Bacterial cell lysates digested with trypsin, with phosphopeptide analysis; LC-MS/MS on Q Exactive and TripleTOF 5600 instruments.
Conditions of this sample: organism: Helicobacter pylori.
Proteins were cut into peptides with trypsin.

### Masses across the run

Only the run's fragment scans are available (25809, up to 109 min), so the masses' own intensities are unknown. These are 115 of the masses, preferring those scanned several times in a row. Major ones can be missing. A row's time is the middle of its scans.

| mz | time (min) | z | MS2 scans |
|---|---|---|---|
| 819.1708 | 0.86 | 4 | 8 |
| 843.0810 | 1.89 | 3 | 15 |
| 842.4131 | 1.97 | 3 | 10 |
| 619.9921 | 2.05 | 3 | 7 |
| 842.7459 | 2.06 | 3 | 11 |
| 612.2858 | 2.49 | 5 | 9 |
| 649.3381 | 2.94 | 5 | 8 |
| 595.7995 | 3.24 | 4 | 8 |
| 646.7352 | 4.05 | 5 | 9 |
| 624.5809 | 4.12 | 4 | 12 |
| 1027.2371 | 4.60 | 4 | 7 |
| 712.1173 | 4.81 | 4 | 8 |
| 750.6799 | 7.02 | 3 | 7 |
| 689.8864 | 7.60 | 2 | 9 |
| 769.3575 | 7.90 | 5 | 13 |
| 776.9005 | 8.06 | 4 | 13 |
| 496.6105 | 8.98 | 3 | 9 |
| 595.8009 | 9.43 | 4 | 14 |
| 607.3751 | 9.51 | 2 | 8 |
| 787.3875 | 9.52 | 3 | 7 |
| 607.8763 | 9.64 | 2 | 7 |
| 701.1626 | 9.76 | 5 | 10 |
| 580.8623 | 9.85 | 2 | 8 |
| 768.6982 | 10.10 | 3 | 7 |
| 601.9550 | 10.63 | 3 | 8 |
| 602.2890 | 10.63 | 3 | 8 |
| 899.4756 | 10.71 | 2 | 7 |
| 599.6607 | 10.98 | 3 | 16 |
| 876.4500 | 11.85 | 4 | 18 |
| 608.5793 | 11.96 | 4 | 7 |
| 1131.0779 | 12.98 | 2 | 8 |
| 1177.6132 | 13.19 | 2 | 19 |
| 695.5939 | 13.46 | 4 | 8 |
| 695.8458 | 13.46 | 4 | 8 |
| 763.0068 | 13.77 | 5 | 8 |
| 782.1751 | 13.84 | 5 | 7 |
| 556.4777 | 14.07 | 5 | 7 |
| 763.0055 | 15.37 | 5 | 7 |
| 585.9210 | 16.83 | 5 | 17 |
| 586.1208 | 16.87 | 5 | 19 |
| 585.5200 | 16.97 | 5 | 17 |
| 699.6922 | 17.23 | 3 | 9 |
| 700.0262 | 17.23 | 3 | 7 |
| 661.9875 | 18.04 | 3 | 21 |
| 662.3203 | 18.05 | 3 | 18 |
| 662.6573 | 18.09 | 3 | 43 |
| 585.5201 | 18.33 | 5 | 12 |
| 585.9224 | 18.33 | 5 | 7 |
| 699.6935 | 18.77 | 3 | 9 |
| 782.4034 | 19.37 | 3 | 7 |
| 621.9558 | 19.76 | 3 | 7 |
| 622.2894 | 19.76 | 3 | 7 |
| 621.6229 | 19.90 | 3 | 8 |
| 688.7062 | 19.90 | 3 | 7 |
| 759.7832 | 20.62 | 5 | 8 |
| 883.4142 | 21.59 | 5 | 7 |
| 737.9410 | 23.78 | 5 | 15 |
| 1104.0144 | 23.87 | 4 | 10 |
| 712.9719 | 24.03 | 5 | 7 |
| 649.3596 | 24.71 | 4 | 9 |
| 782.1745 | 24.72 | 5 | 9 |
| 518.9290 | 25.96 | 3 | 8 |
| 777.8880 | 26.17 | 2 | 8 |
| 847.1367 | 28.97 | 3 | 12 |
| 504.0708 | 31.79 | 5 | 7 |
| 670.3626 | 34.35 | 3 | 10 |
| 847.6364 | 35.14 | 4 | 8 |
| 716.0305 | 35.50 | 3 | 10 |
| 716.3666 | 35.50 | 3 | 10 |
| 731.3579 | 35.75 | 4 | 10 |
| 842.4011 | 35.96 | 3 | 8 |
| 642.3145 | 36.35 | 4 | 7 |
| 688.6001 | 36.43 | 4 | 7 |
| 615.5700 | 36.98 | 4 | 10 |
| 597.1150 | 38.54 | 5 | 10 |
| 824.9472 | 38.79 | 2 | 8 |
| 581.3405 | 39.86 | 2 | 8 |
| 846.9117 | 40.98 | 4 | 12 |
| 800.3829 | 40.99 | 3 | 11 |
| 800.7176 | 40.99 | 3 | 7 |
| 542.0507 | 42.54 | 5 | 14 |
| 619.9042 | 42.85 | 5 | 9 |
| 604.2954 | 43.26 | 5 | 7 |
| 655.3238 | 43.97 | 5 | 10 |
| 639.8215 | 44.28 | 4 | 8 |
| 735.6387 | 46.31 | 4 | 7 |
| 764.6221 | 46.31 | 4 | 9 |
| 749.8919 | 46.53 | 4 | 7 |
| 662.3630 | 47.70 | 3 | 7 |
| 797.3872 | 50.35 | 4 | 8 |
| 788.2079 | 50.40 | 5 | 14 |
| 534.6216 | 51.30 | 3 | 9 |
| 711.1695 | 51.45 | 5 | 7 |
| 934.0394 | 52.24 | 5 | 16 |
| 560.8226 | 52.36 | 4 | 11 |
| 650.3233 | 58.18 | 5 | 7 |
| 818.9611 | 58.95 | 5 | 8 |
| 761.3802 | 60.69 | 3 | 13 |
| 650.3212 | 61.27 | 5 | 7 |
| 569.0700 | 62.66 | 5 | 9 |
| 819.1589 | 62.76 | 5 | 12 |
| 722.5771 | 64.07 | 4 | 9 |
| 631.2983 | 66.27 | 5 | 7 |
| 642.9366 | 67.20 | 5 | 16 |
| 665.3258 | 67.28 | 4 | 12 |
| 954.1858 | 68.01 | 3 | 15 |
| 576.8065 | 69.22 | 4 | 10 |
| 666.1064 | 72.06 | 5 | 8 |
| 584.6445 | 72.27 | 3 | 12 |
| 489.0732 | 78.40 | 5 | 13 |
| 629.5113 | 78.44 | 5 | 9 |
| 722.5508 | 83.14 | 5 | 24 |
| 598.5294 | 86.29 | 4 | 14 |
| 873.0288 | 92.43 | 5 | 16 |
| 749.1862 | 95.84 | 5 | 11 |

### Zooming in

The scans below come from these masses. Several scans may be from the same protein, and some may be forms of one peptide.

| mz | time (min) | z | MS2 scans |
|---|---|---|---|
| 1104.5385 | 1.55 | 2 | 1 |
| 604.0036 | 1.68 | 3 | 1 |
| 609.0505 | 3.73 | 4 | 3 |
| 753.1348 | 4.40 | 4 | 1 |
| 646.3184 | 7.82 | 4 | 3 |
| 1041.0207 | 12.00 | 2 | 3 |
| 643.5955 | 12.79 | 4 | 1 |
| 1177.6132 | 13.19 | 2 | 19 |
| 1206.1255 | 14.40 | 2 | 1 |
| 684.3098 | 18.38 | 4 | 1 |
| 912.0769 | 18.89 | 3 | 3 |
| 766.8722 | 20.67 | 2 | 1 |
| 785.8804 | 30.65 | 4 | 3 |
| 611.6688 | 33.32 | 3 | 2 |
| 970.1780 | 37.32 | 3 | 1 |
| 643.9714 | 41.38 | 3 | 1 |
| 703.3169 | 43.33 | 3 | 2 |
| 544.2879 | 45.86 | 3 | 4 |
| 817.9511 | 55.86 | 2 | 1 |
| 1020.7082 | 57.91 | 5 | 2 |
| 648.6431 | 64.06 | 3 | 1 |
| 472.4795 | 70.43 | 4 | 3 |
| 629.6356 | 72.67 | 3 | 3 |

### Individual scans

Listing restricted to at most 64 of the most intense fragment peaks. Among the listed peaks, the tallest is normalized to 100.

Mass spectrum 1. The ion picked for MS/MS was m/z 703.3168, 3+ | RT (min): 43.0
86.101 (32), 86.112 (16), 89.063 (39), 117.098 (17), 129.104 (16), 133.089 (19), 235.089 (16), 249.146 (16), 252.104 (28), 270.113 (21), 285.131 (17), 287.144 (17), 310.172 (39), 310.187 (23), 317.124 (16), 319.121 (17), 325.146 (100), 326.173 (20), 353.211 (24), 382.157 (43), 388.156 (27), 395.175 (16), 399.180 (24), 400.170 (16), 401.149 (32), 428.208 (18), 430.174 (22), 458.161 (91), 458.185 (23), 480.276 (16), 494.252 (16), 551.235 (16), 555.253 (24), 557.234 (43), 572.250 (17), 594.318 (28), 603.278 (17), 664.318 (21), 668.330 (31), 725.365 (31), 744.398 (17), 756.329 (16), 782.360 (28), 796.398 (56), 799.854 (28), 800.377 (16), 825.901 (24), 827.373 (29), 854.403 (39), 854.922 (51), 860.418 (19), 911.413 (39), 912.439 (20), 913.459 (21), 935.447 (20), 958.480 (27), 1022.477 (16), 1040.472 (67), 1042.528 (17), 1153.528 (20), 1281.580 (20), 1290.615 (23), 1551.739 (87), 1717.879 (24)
Potential peptides: {"(-17.03)-QSAMGVFNHIEDAMNAVYK": "confident"}
From: Glycolate oxidase subunit GlcD (B0X56_02965, A0ABD6QXW4)
Peak labels: 270.11 b3; 310.17 y2; 317.12 int. AMN; 401.15 b4; 480.28 y4; 557.23 b6; 594.32 y5; 725.37 y6; 796.40 y7; 825.90 y14 2+; 854.40 y15 2+; 911.41 y8; 1022.48 y9-H2O; 1040.47 y9; 1290.62 y11; 1551.74 y13

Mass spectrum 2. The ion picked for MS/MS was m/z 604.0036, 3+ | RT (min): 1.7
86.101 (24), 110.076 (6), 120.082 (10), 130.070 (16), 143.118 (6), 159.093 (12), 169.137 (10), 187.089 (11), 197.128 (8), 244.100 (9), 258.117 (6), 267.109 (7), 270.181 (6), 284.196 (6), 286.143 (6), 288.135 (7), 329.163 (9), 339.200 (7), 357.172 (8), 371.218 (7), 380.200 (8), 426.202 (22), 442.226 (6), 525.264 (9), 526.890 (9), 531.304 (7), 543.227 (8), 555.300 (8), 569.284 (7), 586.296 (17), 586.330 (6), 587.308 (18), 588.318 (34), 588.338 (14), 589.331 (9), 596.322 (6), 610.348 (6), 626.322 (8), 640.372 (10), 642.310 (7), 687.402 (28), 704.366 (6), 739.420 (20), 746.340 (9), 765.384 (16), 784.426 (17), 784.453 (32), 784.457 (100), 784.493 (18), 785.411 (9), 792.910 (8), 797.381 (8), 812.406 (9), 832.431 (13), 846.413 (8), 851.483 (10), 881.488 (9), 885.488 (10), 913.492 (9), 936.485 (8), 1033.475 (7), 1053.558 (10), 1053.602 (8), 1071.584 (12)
Potential peptides: {"IGIVN(+0.98)GLAWTPVGGDVLK": "fairly confident"}
From: Lon protease (lon, P55995)
Peak labels: 143.12 a2; 159.09 W immonium; 270.18 int. GIV; 284.20 b3; 525.26 int. PVGGDV; 531.30 y5; 588.34 y6; 687.40 y7; 784.46 y8; 885.49 y9; 1053.56 y10-H2O; 1071.58 y10

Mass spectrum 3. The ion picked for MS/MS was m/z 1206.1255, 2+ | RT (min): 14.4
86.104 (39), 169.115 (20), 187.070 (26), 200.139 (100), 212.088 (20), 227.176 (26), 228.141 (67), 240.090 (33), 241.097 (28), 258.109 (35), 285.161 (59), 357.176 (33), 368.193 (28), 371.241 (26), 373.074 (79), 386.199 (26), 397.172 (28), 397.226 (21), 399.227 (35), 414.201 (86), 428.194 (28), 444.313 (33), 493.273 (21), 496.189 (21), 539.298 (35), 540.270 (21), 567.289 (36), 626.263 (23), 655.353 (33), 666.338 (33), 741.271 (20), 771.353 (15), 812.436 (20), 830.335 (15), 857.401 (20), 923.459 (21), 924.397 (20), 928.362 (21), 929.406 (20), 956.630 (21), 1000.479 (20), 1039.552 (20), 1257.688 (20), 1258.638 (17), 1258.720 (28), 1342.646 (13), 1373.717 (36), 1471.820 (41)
Potential peptides: {"(+57.02)-GLGEIGVEQVDADDTQALVALIK": "doubtful"}
From: Saccharopine dehydrogenase family protein (F7218_02925, A0A0M0MVJ3), if the peptide is right
Peak labels: 200.14 a2; 228.14 b2; 285.16 b3; 399.23 int. EIGV; 414.20 b4; 444.31 y4; 812.44 b8; 923.46 b9-NH3; 956.63 y9; 1039.55 b10; 1257.69 y12; 1471.82 y14

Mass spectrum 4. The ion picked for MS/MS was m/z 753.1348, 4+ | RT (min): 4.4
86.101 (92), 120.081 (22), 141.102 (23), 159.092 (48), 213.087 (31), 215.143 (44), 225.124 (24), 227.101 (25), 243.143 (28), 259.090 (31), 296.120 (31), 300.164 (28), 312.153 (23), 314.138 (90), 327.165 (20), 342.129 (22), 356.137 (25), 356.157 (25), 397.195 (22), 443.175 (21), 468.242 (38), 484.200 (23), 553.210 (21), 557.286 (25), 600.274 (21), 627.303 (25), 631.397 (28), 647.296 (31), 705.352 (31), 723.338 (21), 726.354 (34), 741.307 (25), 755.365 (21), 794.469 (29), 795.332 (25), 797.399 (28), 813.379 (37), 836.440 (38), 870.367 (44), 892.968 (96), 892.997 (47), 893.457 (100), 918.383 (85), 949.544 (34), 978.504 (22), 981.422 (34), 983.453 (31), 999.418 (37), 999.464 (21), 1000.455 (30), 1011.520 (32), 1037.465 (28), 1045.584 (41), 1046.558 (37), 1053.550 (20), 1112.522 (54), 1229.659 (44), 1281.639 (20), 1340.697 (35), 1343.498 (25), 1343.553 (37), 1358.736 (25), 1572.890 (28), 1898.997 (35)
Potential peptides: {"ELSPEEQWLLPDTIEAINHYK(+57.02)VSIK": "doubtful", "ELSPEEQWLLPDTIEAINHYKVSIK(+57.02)": "doubtful", "ELSPEEQWLLPDTIEAINH(+57.02)YKVSIK": "doubtful"}
The doubt is over which residue is modified.
From: Isocitrate dehydrogenase [NADP] (icd, P56063), if the peptide is right
Peak labels, taking the likeliest candidate: 159.09 W immonium; 215.14 a2; 225.12 b2-H2O; 312.15 b3-H2O; 443.18 int. SPEE; 484.20 int. PEEQ; 794.47 y6; 892.97 y15 2+; 981.42 b8-H2O; 1045.58 y8; 1112.52 b9; 1340.70 y22 2+; 1358.74 y11; 1572.89 y13

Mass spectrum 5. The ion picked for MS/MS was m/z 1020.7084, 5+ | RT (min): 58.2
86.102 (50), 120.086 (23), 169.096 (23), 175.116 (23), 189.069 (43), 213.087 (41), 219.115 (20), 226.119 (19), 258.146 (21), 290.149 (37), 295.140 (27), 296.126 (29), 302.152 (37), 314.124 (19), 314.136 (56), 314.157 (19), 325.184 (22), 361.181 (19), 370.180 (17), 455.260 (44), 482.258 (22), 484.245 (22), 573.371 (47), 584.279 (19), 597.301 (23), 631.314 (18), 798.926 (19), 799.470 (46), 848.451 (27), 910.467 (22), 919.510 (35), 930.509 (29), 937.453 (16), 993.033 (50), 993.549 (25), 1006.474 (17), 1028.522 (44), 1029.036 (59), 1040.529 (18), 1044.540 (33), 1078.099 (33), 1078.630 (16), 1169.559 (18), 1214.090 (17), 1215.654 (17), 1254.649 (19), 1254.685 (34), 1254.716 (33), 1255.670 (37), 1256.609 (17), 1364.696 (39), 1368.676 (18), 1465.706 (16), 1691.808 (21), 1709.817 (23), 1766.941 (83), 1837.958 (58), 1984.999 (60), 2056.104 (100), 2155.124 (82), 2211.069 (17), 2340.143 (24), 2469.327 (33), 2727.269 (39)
Potential peptides: unassigned

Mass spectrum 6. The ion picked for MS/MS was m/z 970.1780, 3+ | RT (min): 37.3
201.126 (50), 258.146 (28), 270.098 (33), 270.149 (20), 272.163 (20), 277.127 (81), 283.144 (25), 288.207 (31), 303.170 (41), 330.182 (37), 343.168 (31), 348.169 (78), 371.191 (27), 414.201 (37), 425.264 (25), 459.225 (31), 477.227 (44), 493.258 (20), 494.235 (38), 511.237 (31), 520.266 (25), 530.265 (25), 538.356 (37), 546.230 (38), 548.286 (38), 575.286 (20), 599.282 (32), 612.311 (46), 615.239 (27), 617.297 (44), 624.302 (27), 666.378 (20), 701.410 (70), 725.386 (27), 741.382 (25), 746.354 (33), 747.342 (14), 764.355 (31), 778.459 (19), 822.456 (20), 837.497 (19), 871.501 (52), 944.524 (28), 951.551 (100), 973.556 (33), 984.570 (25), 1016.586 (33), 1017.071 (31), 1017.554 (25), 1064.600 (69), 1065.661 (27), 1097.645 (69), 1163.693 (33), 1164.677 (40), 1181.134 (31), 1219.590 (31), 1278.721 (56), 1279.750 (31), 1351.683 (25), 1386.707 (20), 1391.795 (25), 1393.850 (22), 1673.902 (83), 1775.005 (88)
Potential peptides: {"SLFEASEISGITPANLDVLHLYIHLR": "confident"}
From: tRNA uridine 5-carboxymethylaminomethyl modification enzyme MnmG (mnmG, A0A7K1NYV0)
Peak labels: 201.13 b2; 258.15 int. ISG; 272.16 int. GIT; 288.21 y2; 330.18 b3-H2O; 414.20 int. ANLD; 425.26 y3; 459.23 b4-H2O; 477.23 b4; 530.27 b5-H2O; 538.36 y4; 617.30 b6-H2O; 701.41 y5; 764.36 b7; 951.55 y7; 1016.59 y18 2+; 1064.60 y19-NH3 2+; 1163.69 y9; 1181.13 y21 2+; 1278.72 y10; 1391.80 y11; 1775.01 y15

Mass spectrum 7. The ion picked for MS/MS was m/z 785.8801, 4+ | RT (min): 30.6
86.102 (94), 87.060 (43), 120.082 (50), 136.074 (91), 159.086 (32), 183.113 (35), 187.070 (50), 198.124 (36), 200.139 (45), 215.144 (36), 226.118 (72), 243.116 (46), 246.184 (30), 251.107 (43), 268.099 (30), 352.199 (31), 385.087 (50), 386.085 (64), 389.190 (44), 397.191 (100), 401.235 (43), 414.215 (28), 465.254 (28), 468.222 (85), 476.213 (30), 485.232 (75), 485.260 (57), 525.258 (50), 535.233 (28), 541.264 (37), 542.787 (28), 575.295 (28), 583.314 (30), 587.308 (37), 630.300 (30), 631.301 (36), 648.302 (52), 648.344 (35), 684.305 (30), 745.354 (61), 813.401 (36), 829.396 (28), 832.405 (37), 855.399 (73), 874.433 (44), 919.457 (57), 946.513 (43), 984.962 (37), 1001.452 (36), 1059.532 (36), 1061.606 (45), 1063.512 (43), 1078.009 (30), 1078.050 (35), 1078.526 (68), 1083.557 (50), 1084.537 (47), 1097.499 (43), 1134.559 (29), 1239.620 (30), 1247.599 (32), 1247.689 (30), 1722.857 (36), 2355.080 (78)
Potential peptides: {"QVWAYPQIGEMDSYLLYHEELESLVK": "fairly confident"}
From: Saccharopine dehydrogenase family protein (F7218_02925, A0A0M0MVJ3)
Peak labels: 136.07 Y immonium; 200.14 a2; 246.18 y2; 397.19 b3-NH3; 414.22 b3; 465.25 y8-NH3 2+; 468.22 b4-NH3; 485.26 b4; 630.30 b5-H2O; 648.30 b5; 745.35 b6; 855.40 b7-H2O; 919.46 y15 2+; 946.51 y8; 1078.01 y18 2+; 1083.56 y9; 1134.56 y19 2+

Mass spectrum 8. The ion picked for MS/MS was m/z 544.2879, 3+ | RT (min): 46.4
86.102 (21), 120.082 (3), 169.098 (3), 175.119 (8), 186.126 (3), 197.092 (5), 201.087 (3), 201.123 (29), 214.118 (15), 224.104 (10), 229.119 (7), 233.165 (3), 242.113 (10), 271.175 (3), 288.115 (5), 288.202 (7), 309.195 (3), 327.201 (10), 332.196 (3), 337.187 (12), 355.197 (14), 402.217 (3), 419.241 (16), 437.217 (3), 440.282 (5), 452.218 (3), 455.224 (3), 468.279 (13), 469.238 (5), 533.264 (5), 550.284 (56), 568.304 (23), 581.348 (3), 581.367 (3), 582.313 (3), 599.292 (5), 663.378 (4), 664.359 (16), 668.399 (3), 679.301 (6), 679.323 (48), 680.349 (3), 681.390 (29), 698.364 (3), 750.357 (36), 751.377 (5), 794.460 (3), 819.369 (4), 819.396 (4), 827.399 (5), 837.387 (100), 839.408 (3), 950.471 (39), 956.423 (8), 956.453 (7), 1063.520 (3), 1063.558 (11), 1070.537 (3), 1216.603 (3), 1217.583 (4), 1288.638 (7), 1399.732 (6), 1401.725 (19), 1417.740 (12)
Potential peptides: {"VNPGSIILSAEMMLR": "confident"}
From: Isocitrate dehydrogenase [NADP] (icd, P56063)
Peak labels: 175.12 y1; 186.13 a2; 197.09 b2-NH3; 201.09 int. AE; 201.12 int. SI; 214.12 b2; 224.10 int. PGS-H2O; 242.11 int. PGS; 271.18 y2-NH3; 288.12 int. SAE; 288.20 y2; 355.20 int. PGSI; 402.22 y3-NH3; 419.24 y3; 437.22 b5-H2O; 455.22 b5; 468.28 int. PGSII; 533.26 y4-NH3; 550.28 y4; 568.30 b6; 581.37 int. PGSIIL; 663.38 b7-H2O; 664.36 b7-NH3; 679.32 y5; 681.39 b7; 750.36 y6; 794.46 b8; 819.40 y7-H2O; 837.39 y7; 950.47 y8; 1063.56 y9; 1399.73 y13-H2O; 1417.74 y13

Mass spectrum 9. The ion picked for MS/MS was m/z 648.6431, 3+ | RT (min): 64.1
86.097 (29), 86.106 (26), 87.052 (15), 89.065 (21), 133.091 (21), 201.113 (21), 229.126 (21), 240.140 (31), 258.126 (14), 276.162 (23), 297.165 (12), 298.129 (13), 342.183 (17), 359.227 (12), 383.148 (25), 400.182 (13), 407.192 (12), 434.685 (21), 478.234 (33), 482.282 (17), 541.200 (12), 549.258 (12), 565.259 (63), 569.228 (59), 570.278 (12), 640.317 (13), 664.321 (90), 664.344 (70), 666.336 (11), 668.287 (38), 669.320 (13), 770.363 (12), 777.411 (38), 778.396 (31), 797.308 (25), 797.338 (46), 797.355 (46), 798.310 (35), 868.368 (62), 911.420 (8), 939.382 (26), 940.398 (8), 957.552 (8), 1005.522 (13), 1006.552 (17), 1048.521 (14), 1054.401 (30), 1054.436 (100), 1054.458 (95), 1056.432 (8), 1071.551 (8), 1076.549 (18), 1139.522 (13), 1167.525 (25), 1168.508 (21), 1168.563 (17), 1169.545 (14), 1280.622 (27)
Potential peptides: {"(+57.02)-HMGWVEAADLIVSAMEK": "tentative", "H(+57.02)MGWVEAADLIVSAMEK": "doubtful"}
The doubt is over which residue is modified.
From: Isocitrate dehydrogenase [NADP] (icd, P56063), if the peptide is right
Peak labels, taking the likeliest candidate: 86.10 L/I immonium; 298.13 a2; 383.15 b3; 407.19 y3; 434.69 b7 2+; 478.23 y4; 565.26 y5; 569.23 b4; 664.34 y6; 668.29 b5; 777.41 y7; 797.34 b6; 868.37 b7; 1005.52 y9; 1054.44 b9; 1076.55 y10; 1139.52 a10; 1167.53 b10; 1280.62 b11

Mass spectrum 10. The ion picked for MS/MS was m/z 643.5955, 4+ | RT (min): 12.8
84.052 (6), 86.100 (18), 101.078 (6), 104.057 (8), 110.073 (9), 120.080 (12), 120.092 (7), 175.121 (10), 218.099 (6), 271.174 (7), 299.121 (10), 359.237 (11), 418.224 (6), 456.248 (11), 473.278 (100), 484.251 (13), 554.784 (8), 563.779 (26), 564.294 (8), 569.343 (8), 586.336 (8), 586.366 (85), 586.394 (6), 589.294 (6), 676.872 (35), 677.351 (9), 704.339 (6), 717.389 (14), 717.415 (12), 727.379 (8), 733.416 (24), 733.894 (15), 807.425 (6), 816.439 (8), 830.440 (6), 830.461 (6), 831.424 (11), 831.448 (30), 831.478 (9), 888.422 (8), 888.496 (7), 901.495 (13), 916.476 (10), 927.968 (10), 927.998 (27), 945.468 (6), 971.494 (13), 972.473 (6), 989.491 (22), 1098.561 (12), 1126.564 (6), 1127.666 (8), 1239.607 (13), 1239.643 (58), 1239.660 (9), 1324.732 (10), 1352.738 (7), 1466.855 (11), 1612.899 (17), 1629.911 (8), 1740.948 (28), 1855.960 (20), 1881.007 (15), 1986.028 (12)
Potential peptides: {"FIQRDEVTHLILFQNMINALR": "confident"}
From: Ribonucleoside-diphosphate reductase subunit beta (nrdB, P55983)
Peak labels: 110.07 H immonium; 120.08 F immonium; 175.12 y1; 271.17 y2-NH3; 359.24 y3; 456.25 y4-NH3; 473.28 y4; 554.78 b9-H2O 2+; 563.78 b9 2+; 569.34 y5-NH3; 586.37 y5; 676.87 b11 2+; 717.42 y6; 733.42 b12 2+; 831.45 y7; 928.00 b15 2+; 971.49 b8-H2O; 972.47 b8-NH3; 989.49 b8; 1098.56 b18-NH3 2+; 1126.56 b9; 1239.64 b10; 1324.73 a11; 1352.74 b11; 1612.90 b13; 1740.95 b14; 1986.03 b16
Apparently also in the isolation window: FTGVGGQGVLLAGEILAEAK, 3+, precursor 644.01. Ions: 704.34 b8; 830.46 y8; 901.50 y9; 1127.67 y11

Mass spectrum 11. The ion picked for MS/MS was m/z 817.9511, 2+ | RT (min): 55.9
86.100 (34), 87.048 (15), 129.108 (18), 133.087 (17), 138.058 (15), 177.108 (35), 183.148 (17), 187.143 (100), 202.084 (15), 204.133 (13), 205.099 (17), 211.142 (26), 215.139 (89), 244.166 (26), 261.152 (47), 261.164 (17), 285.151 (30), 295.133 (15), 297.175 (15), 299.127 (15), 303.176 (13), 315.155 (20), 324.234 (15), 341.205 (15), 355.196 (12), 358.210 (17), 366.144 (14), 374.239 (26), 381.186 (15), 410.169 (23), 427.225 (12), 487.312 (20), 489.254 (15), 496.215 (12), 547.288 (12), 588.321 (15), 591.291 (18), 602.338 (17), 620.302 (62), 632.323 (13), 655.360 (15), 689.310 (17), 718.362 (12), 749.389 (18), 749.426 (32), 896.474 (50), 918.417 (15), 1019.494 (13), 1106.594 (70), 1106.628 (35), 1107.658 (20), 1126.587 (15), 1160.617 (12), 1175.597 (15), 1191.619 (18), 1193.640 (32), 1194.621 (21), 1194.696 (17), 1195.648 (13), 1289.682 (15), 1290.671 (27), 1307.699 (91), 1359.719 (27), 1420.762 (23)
Potential peptides: {"TLLNSPLFFDILGGK": "confident"}
From: Heat-inducible transcription repressor HrcA (hrcA, O24933)
Peak labels: 187.14 a2; 204.13 y2; 215.14 b2; 261.15 y3; 358.21 int. PLF; 374.24 y4; 410.17 int. FFD; 588.32 y11-H2O 2+; 620.30 int. PLFFD; 749.43 y7; 896.47 y8; 1106.63 y10; 1193.64 y11; 1289.68 y12-H2O; 1290.67 y12-NH3; 1307.70 y12; 1420.76 y13

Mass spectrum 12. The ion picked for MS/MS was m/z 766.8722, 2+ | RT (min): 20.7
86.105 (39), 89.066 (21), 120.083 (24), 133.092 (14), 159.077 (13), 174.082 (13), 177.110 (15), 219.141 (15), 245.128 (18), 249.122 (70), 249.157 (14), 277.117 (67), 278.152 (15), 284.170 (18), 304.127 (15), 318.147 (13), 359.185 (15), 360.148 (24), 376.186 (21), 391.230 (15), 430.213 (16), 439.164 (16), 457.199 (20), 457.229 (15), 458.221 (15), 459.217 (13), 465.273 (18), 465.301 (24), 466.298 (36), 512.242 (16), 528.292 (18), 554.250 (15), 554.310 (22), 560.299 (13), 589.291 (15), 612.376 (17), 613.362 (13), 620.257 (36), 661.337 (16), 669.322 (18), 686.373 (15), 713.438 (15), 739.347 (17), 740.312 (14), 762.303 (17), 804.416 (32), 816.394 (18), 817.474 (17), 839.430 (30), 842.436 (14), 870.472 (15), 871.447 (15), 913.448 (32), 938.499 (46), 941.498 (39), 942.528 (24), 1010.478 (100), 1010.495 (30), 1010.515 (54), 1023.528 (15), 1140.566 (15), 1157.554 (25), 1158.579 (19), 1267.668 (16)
Potential peptides: {"EFVFPPFDYPFK": "fairly confident"}
From: Lipopolysaccharide biosynthesis protein (AA977_02830, A0A1A9HDV0)
Peak labels: 120.08 F immonium; 249.12 a2; 277.12 b2; 376.19 b3; 391.23 y3; 457.23 y7 2+; 669.32 y5; 816.39 y6; 913.45 y7; 1010.50 y8; 1157.55 y9

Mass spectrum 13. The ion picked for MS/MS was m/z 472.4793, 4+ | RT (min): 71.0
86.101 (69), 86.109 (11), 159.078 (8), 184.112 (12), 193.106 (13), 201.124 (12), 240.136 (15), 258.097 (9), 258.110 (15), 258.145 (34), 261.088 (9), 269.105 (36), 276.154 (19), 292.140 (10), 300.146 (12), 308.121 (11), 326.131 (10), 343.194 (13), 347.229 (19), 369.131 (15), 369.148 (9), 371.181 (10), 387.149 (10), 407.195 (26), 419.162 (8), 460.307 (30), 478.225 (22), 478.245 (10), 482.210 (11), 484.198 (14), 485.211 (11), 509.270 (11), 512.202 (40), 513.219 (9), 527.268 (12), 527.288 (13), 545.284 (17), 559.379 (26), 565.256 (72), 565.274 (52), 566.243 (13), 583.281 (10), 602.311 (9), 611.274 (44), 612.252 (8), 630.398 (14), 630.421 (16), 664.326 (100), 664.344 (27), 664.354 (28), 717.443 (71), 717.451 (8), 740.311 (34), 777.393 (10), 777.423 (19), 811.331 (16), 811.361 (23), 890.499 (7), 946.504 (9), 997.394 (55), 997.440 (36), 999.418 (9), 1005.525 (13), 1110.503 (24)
Potential peptides: {"HMGWVEAADLIVSAMEK": "confident"}
From: Isocitrate dehydrogenase [NADP] (icd, P56063)
Peak labels: 258.11 int. AAD; 258.15 y2-H2O; 261.09 int. ME; 269.11 b2; 276.15 y2; 308.12 b3-H2O; 326.13 b3; 387.15 int. EAAD; 407.20 y3; 478.23 y4; 512.20 b4; 565.27 y5; 583.28 a5; 611.27 b5; 664.33 y6; 740.31 b6; 777.42 y7; 811.36 b7; 890.50 y8; 997.44 b9; 1005.53 y9; 1110.50 b10

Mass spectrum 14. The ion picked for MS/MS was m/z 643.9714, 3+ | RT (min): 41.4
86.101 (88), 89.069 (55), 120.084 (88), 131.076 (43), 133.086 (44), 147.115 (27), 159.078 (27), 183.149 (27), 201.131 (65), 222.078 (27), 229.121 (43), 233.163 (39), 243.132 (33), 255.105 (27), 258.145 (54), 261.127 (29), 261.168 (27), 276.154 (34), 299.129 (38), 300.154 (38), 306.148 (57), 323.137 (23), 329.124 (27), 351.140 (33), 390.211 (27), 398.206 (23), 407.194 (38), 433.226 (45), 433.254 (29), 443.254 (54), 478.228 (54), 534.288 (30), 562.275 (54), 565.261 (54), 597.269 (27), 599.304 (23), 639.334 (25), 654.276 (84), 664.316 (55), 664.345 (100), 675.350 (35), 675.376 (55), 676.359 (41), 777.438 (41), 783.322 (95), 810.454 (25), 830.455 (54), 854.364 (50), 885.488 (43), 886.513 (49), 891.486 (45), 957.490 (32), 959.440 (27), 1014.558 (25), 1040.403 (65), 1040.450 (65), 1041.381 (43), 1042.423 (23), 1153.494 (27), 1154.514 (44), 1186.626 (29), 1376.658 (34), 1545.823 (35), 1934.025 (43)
Against scan 13, the neutral mass is about 43.00 Da heavier. The peaks in common include scan 13's y2, y3, y4 and y5. Shifted by that mass: that scan's b5 to 654.28, b6 to 783.32, b7 to 854.36, b10 to 1153.49.
Potential peptides: {"(+43.01)-HMGWVEAADLIVSAMEK": "leaning"}
From: Isocitrate dehydrogenase [NADP] (icd, P56063), if the peptide is right
Peak labels: 147.12 y1; 258.15 y2-H2O; 276.15 y2; 300.15 int. VEA; 407.19 y3; 478.23 y4; 565.26 y5; 654.28 b5; 664.35 y6; 783.32 b6; 854.36 b7; 1153.49 b10

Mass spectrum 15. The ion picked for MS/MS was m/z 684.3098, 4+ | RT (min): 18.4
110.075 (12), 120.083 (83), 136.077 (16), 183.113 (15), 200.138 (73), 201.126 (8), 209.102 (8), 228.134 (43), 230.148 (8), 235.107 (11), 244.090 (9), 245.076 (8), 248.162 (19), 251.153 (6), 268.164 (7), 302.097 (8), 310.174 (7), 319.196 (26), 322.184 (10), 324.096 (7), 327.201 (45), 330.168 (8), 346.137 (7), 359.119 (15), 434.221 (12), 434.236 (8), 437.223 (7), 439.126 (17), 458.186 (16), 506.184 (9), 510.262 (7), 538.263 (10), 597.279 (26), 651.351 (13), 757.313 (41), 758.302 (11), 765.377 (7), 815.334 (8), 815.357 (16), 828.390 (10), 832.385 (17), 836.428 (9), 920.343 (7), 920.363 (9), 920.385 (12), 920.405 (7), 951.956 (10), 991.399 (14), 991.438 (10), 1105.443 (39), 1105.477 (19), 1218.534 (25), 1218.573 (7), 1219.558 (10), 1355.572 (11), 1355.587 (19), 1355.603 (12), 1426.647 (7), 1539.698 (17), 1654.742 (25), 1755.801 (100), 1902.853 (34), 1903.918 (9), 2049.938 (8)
Potential peptides: {"NLVGGEDFFTDLAHLNAYC(+57.02)YDATK": "confident"}
From: Glycolate oxidase subunit GlcD (B0X56_02965, A0ABD6QXW4)
Peak labels: 120.08 F immonium; 136.08 Y immonium; 200.14 a2; 209.10 y4-NH3 2+; 228.13 b2; 230.15 y2-H2O; 235.11 int. AY; 244.09 int. GGE; 245.08 int. ED; 248.16 y2; 302.10 int. GED; 310.17 b3-NH3; 319.20 y3; 327.20 b3; 330.17 int. TDL; 359.12 int. GGED; 434.22 y4; 439.13 int. C(+57.02)YD; 597.28 y5; 757.31 y6; 815.36 b8-NH3; 832.39 b8; 920.39 y7; 951.96 y16 2+; 991.44 y8; 1105.48 y9; 1218.53 y10; 1355.60 y11; 1426.65 y12; 1539.70 y13; 1654.74 y14; 1755.80 y15; 1902.85 y16; 2049.94 y17

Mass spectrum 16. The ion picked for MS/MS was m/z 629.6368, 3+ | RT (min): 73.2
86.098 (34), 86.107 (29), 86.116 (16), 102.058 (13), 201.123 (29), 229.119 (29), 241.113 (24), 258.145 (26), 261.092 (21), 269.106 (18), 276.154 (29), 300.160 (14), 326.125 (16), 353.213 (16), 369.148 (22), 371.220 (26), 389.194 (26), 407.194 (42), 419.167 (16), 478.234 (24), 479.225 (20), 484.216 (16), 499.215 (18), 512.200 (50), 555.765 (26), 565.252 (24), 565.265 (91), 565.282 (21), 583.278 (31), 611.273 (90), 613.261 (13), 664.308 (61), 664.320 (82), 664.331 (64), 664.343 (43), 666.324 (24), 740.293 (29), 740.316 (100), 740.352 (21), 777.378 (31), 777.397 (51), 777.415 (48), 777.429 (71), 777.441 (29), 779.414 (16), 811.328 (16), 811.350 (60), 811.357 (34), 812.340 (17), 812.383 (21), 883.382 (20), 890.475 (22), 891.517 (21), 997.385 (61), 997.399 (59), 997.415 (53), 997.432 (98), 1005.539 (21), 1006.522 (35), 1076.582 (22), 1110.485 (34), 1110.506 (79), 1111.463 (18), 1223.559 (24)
The same neutral mass as scan 13, at another charge, but 2 min later. The peaks in common include scan 13's b10, y2, y3, y4, y5, y6, y7 and y9.
Potential peptides: {"HMGWVEAADLIVSAMEK": "confident"}
From: Isocitrate dehydrogenase [NADP] (icd, P56063)
Peak labels: 86.10 L/I immonium; 201.12 int. VE-CO; 229.12 int. VE; 241.11 a2; 258.15 y2-H2O; 261.09 int. ME; 269.11 b2; 276.15 y2; 326.13 b3; 407.19 y3; 478.23 y4; 499.22 b9 2+; 512.20 b4; 555.77 b10 2+; 565.27 y5; 583.28 a5; 611.27 b5; 664.33 y6; 740.32 b6; 777.42 y7; 811.36 b7; 997.42 b9; 1005.54 y9; 1076.58 y10; 1110.51 b10

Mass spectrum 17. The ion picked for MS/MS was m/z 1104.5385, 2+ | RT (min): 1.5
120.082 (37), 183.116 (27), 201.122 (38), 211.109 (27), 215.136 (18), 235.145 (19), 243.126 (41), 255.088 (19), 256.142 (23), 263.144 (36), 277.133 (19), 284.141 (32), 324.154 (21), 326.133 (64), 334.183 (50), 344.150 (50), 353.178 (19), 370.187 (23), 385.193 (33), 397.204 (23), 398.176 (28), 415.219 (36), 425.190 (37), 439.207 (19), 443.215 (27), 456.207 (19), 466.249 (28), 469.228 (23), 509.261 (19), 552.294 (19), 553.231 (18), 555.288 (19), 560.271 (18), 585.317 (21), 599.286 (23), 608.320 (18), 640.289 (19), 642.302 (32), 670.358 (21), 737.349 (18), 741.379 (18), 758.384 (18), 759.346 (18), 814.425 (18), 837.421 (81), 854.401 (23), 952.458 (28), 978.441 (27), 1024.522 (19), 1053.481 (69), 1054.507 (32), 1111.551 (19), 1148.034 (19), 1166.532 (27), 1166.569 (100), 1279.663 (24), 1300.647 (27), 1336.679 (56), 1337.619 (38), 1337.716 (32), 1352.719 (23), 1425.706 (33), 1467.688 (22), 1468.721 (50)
Potential peptides: {"EVDVLGGAMGIITDNSGLQYR": "confident"}
From: tRNA uridine 5-carboxymethylaminomethyl modification enzyme MnmG (mnmG, A0A7K1NYV0)
Peak labels: 201.12 a2; 211.11 b2-H2O; 326.13 b3-H2O; 344.15 b3; 415.22 a4; 443.22 b4; 466.25 y3; 741.38 b8; 837.42 y7; 854.40 b9-H2O; 952.46 y8; 1024.52 b11-H2O; 1053.48 y9; 1166.57 y10; 1279.66 y11; 1336.68 y12; 1467.69 b15-H2O; 1468.72 b15-NH3

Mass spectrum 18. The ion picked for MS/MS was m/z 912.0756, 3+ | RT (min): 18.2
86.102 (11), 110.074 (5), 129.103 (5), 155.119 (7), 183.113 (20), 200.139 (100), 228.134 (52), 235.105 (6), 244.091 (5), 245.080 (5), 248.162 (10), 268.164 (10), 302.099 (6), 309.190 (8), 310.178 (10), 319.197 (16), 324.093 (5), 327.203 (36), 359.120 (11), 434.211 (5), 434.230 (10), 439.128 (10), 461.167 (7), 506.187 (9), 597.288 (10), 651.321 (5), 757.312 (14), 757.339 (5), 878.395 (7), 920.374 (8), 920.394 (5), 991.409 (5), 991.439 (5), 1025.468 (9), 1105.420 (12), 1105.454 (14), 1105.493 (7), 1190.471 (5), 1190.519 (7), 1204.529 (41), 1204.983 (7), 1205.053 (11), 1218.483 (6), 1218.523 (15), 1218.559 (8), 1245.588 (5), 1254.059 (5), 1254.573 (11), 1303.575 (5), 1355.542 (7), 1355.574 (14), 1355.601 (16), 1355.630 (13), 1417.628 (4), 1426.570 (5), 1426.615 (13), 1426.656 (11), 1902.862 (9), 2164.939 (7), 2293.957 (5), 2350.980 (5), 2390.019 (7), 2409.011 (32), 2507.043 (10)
Same neutral mass as scan 15, in a different charge state and at about the same time. The peaks in common include scan 15's y5, y6, y7, y9, y10, y11, y12 and y16.
Potential peptides: {"NLVGGEDFFTDLAHLNAYC(+57.02)YDATK": "confident"}
From: Glycolate oxidase subunit GlcD (B0X56_02965, A0ABD6QXW4)
Peak labels: 110.07 H immonium; 129.10 y1-H2O; 200.14 a2; 228.13 b2; 235.11 int. AY; 244.09 int. GGE; 248.16 y2; 302.10 int. GED; 309.19 b3-H2O; 310.18 b3-NH3; 319.20 y3; 327.20 b3; 359.12 int. GGED; 434.23 y4; 439.13 int. C(+57.02)YD; 597.29 y5; 757.31 y6; 878.40 y15 2+; 920.37 y7; 991.41 y8; 1025.47 y17 2+; 1105.45 y9; 1204.53 y21 2+; 1218.56 y10; 1254.06 y22 2+; 1355.60 y11; 1426.66 y12; 1902.86 y16; 2164.94 y18; 2390.02 y21-H2O

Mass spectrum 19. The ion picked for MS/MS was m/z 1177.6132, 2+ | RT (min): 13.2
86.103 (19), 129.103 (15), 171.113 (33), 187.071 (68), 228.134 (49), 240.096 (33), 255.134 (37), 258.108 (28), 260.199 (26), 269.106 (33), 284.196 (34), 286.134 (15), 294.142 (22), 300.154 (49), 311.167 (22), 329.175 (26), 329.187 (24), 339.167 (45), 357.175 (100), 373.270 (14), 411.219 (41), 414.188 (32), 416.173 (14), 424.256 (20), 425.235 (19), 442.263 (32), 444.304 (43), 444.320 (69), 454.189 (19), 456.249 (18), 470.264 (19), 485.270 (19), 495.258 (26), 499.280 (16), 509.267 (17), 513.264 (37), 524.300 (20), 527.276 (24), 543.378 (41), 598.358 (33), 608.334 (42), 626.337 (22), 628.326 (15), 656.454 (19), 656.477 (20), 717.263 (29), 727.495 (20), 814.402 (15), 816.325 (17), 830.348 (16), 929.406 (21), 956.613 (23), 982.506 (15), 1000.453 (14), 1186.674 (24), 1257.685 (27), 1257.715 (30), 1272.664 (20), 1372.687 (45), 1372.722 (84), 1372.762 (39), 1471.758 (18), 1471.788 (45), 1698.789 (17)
Potential peptides: {"GLGEIGVEQVDADDTQALVALIK": "confident"}
From: Saccharopine dehydrogenase family protein (F7218_02925, A0A0M0MVJ3)
Peak labels: 129.10 y1-H2O; 171.11 b2; 228.13 b3; 260.20 y2; 284.20 int. ALV; 300.15 int. LGE; 339.17 b4-H2O; 357.18 b4; 442.26 a5; 444.32 y4; 456.25 int. VEQV; 470.26 b5; 509.27 b6-H2O; 527.28 b6; 543.38 y5; 608.33 b7-H2O; 656.48 y6; 727.50 y7; 956.61 y9; 982.51 b10; 1186.67 y11; 1257.72 y12; 1372.72 y13; 1471.79 y14; 1698.79 b17

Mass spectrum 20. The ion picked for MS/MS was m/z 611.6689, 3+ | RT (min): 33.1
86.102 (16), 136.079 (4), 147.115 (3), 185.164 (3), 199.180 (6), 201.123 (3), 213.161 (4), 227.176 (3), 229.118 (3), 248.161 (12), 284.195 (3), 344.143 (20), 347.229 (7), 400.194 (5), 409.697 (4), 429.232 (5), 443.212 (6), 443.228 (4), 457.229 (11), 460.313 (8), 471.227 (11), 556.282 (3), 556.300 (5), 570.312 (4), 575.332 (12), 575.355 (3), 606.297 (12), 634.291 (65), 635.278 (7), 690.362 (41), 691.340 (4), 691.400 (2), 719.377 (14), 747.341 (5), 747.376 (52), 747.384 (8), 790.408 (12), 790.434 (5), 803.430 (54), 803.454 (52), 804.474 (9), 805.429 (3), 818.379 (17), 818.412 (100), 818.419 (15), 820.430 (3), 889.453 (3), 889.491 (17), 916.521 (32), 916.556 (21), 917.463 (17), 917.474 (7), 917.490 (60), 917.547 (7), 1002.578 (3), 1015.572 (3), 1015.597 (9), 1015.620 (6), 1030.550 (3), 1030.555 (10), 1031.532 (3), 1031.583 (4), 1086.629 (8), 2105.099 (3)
Potential peptides: unidentified

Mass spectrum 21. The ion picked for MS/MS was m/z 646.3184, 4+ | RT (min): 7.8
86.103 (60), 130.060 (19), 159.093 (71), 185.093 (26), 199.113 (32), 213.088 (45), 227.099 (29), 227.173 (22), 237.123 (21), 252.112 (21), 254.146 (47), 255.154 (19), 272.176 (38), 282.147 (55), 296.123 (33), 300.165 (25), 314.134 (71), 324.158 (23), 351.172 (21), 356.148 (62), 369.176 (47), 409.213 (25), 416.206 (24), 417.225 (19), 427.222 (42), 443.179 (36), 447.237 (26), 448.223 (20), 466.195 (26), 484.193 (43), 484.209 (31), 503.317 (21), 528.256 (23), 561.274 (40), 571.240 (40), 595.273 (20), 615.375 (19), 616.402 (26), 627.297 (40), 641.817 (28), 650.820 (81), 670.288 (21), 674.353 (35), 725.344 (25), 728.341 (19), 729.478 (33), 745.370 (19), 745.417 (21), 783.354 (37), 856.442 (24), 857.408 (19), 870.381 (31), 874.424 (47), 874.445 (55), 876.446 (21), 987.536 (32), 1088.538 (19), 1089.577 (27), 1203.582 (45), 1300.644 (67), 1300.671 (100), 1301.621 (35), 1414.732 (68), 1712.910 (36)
Potential peptides: {"(+57.02)-ELSPEEQWLLPDTIEAINHYK": "doubtful", "E(+57.02)LSPEEQWLLPDTIEAINHYK": "doubtful"}
The doubt is over which residue is modified.
From: Isocitrate dehydrogenase [NADP] (icd, P56063), if the peptide is right
Peak labels, taking the likeliest candidate: 159.09 W immonium; 282.15 b2-H2O; 296.12 int. SPE-H2O; 314.13 int. SPE; 369.18 b3-H2O; 443.18 int. SPEE; 447.24 y3; 528.26 int. INHY; 561.27 y4; 595.27 b5-H2O; 627.30 int. PDTIEA; 641.82 precursor-H2O 4+; 650.82 y11 2+; 674.35 y5; 856.44 y7-H2O; 857.41 y7-NH3; 870.38 b7; 874.45 y7; 987.54 y8; 1203.58 y10; 1300.64 y11; 1712.91 y14

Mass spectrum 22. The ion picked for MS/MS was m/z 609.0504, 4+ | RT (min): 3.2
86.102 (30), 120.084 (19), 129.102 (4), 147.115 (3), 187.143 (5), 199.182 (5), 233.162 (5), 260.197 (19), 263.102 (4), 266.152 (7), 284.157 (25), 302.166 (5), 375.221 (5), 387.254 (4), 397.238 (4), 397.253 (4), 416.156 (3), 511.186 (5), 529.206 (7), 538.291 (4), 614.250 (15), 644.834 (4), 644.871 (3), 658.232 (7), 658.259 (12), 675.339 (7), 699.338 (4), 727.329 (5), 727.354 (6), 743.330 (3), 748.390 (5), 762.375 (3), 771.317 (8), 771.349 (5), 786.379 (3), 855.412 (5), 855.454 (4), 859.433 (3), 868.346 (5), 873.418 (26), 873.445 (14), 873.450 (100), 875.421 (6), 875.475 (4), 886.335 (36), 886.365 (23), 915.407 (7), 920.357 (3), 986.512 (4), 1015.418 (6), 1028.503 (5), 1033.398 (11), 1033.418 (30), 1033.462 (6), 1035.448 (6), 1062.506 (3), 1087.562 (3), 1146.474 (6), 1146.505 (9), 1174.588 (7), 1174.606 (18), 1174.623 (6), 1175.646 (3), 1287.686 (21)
Potential peptides: {"(-17.03)-QC(+57.02)KEELDFIISTIPTHYDLK": "confident"}
From: Alcohol dehydrogenase (AM496_02885, A0ABD4B6E0)
Peak labels: 129.10 y1-H2O; 147.12 y1; 260.20 y2; 375.22 y3; 416.16 int. HYD; 529.21 b4; 538.29 y4; 614.25 int. PTHYD; 658.26 b5; 675.34 y5; 771.35 b6; 868.35 b7-H2O; 873.45 y7; 886.37 b7; 986.51 y8; 1015.42 b8-H2O; 1033.42 b8; 1087.56 y9; 1146.51 b9; 1174.61 y10; 1287.69 y11

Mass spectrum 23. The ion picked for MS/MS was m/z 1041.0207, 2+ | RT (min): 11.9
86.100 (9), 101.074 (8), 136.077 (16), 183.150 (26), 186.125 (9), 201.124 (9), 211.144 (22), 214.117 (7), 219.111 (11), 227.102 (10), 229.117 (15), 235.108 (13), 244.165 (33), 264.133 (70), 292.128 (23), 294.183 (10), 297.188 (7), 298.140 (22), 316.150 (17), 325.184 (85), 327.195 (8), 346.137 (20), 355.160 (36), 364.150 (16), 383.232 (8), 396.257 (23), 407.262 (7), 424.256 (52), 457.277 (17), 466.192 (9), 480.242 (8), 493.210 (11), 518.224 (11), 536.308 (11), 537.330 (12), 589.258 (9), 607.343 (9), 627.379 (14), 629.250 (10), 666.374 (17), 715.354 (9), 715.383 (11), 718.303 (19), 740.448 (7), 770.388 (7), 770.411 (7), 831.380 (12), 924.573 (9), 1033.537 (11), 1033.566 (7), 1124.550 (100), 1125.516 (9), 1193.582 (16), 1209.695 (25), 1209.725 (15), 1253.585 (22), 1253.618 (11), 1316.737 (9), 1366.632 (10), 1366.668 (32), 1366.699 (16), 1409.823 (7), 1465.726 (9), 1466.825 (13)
Potential peptides: {"(+57.02)-AYPLNVLEPEQYAELFK": "leaning"}
From: Enoyl-ACP reductase (F7218_01660, A0A1Q4N084), if the peptide is right
Peak labels: 136.08 Y immonium; 264.13 a2; 292.13 b2; 294.18 y2; 355.16 int. PEQ; 364.15 int. YAE; 407.26 y3; 424.26 int. PLNV; 518.22 int. PEQY; 536.31 y4; 607.34 y5; 715.38 b6; 718.30 int. PEQYAE; 770.41 y6; 1124.55 y9; 1253.62 y10; 1366.70 y11

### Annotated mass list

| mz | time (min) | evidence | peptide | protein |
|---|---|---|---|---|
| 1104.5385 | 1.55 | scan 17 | EVDVLGGAMGIITDNSGLQYR | mnmG |
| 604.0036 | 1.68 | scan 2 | IGIVN(+0.98)GLAWTPVGGDVLK | lon |
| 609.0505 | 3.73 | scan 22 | (-17.03)-QC(+57.02)KEELDFIISTIPTHYDLK | Alcohol dehydrogenase (A0ABD4B6E0) |
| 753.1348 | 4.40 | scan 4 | ELSPEEQWLLPDTIEAINHYK(+57.02)VSIK (only a guess) | icd, if the peptide is right |
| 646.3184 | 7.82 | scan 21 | (+57.02)-ELSPEEQWLLPDTIEAINHYK (only a guess) | icd, if the peptide is right |
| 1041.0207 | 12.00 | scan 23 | (+57.02)-AYPLNVLEPEQYAELFK (uncertain) | Enoyl-ACP reductase (A0A1Q4N084), if the peptide is right |
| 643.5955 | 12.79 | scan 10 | FIQRDEVTHLILFQNMINALR | nrdB |
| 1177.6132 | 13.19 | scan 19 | GLGEIGVEQVDADDTQALVALIK | Saccharopine dehydrogenase family protein (A0A0M0MVJ3) |
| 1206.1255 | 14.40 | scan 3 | (+57.02)-GLGEIGVEQVDADDTQALVALIK (only a guess) | Saccharopine dehydrogenase family protein (A0A0M0MVJ3), if the peptide is right |
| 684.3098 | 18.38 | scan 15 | NLVGGEDFFTDLAHLNAYC(+57.02)YDATK | Glycolate oxidase subunit GlcD (A0ABD6QXW4) |
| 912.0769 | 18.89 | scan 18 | NLVGGEDFFTDLAHLNAYC(+57.02)YDATK | Glycolate oxidase subunit GlcD (A0ABD6QXW4) |
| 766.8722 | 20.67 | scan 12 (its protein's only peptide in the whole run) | EFVFPPFDYPFK | Lipopolysaccharide biosynthesis protein (A0A1A9HDV0) (rests on one peptide) |
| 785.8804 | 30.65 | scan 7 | QVWAYPQIGEMDSYLLYHEELESLVK | Saccharopine dehydrogenase family protein (A0A0M0MVJ3) |
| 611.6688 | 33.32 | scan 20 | no label | - |
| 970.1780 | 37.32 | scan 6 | SLFEASEISGITPANLDVLHLYIHLR | mnmG |
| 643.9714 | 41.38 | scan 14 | (+43.01)-HMGWVEAADLIVSAMEK (uncertain) | icd, if the peptide is right |
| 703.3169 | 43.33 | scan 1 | (-17.03)-QSAMGVFNHIEDAMNAVYK | Glycolate oxidase subunit GlcD (A0ABD6QXW4) |
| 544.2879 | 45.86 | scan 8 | VNPGSIILSAEMMLR | icd |
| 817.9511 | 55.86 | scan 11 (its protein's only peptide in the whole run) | TLLNSPLFFDILGGK | hrcA (rests on one peptide) |
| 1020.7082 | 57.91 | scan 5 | no label | - |
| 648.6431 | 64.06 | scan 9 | (+57.02)-HMGWVEAADLIVSAMEK (only a guess) | icd, if the peptide is right |
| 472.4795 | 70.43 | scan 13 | HMGWVEAADLIVSAMEK | icd |
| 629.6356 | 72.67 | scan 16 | HMGWVEAADLIVSAMEK | icd |

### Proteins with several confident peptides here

- Scans 1, 15 and 18: 2 peptides of Glycolate oxidase subunit GlcD (B0X56_02965, A0ABD6QXW4). These scans cover residues 12-35 and 221-239 of its 459 residues.
- Scans 6 and 17: 2 peptides of tRNA uridine 5-carboxymethylaminomethyl modification enzyme MnmG (mnmG, A0A7K1NYV0). These scans cover residues 60-80 and 593-618 of its 621 residues.
- Scans 7 and 19: 2 peptides of Saccharopine dehydrogenase family protein (F7218_02925, A0A0M0MVJ3). These scans cover residues 51-73 and 214-239 of its 399 residues. Scan 3 may belong here too.
- Scans 8, 13 and 16: 2 peptides of Isocitrate dehydrogenase [NADP] (icd, P56063). These scans cover residues 360-391 of its 425 residues. Scans 4, 9, 14 and 21 may belong here too.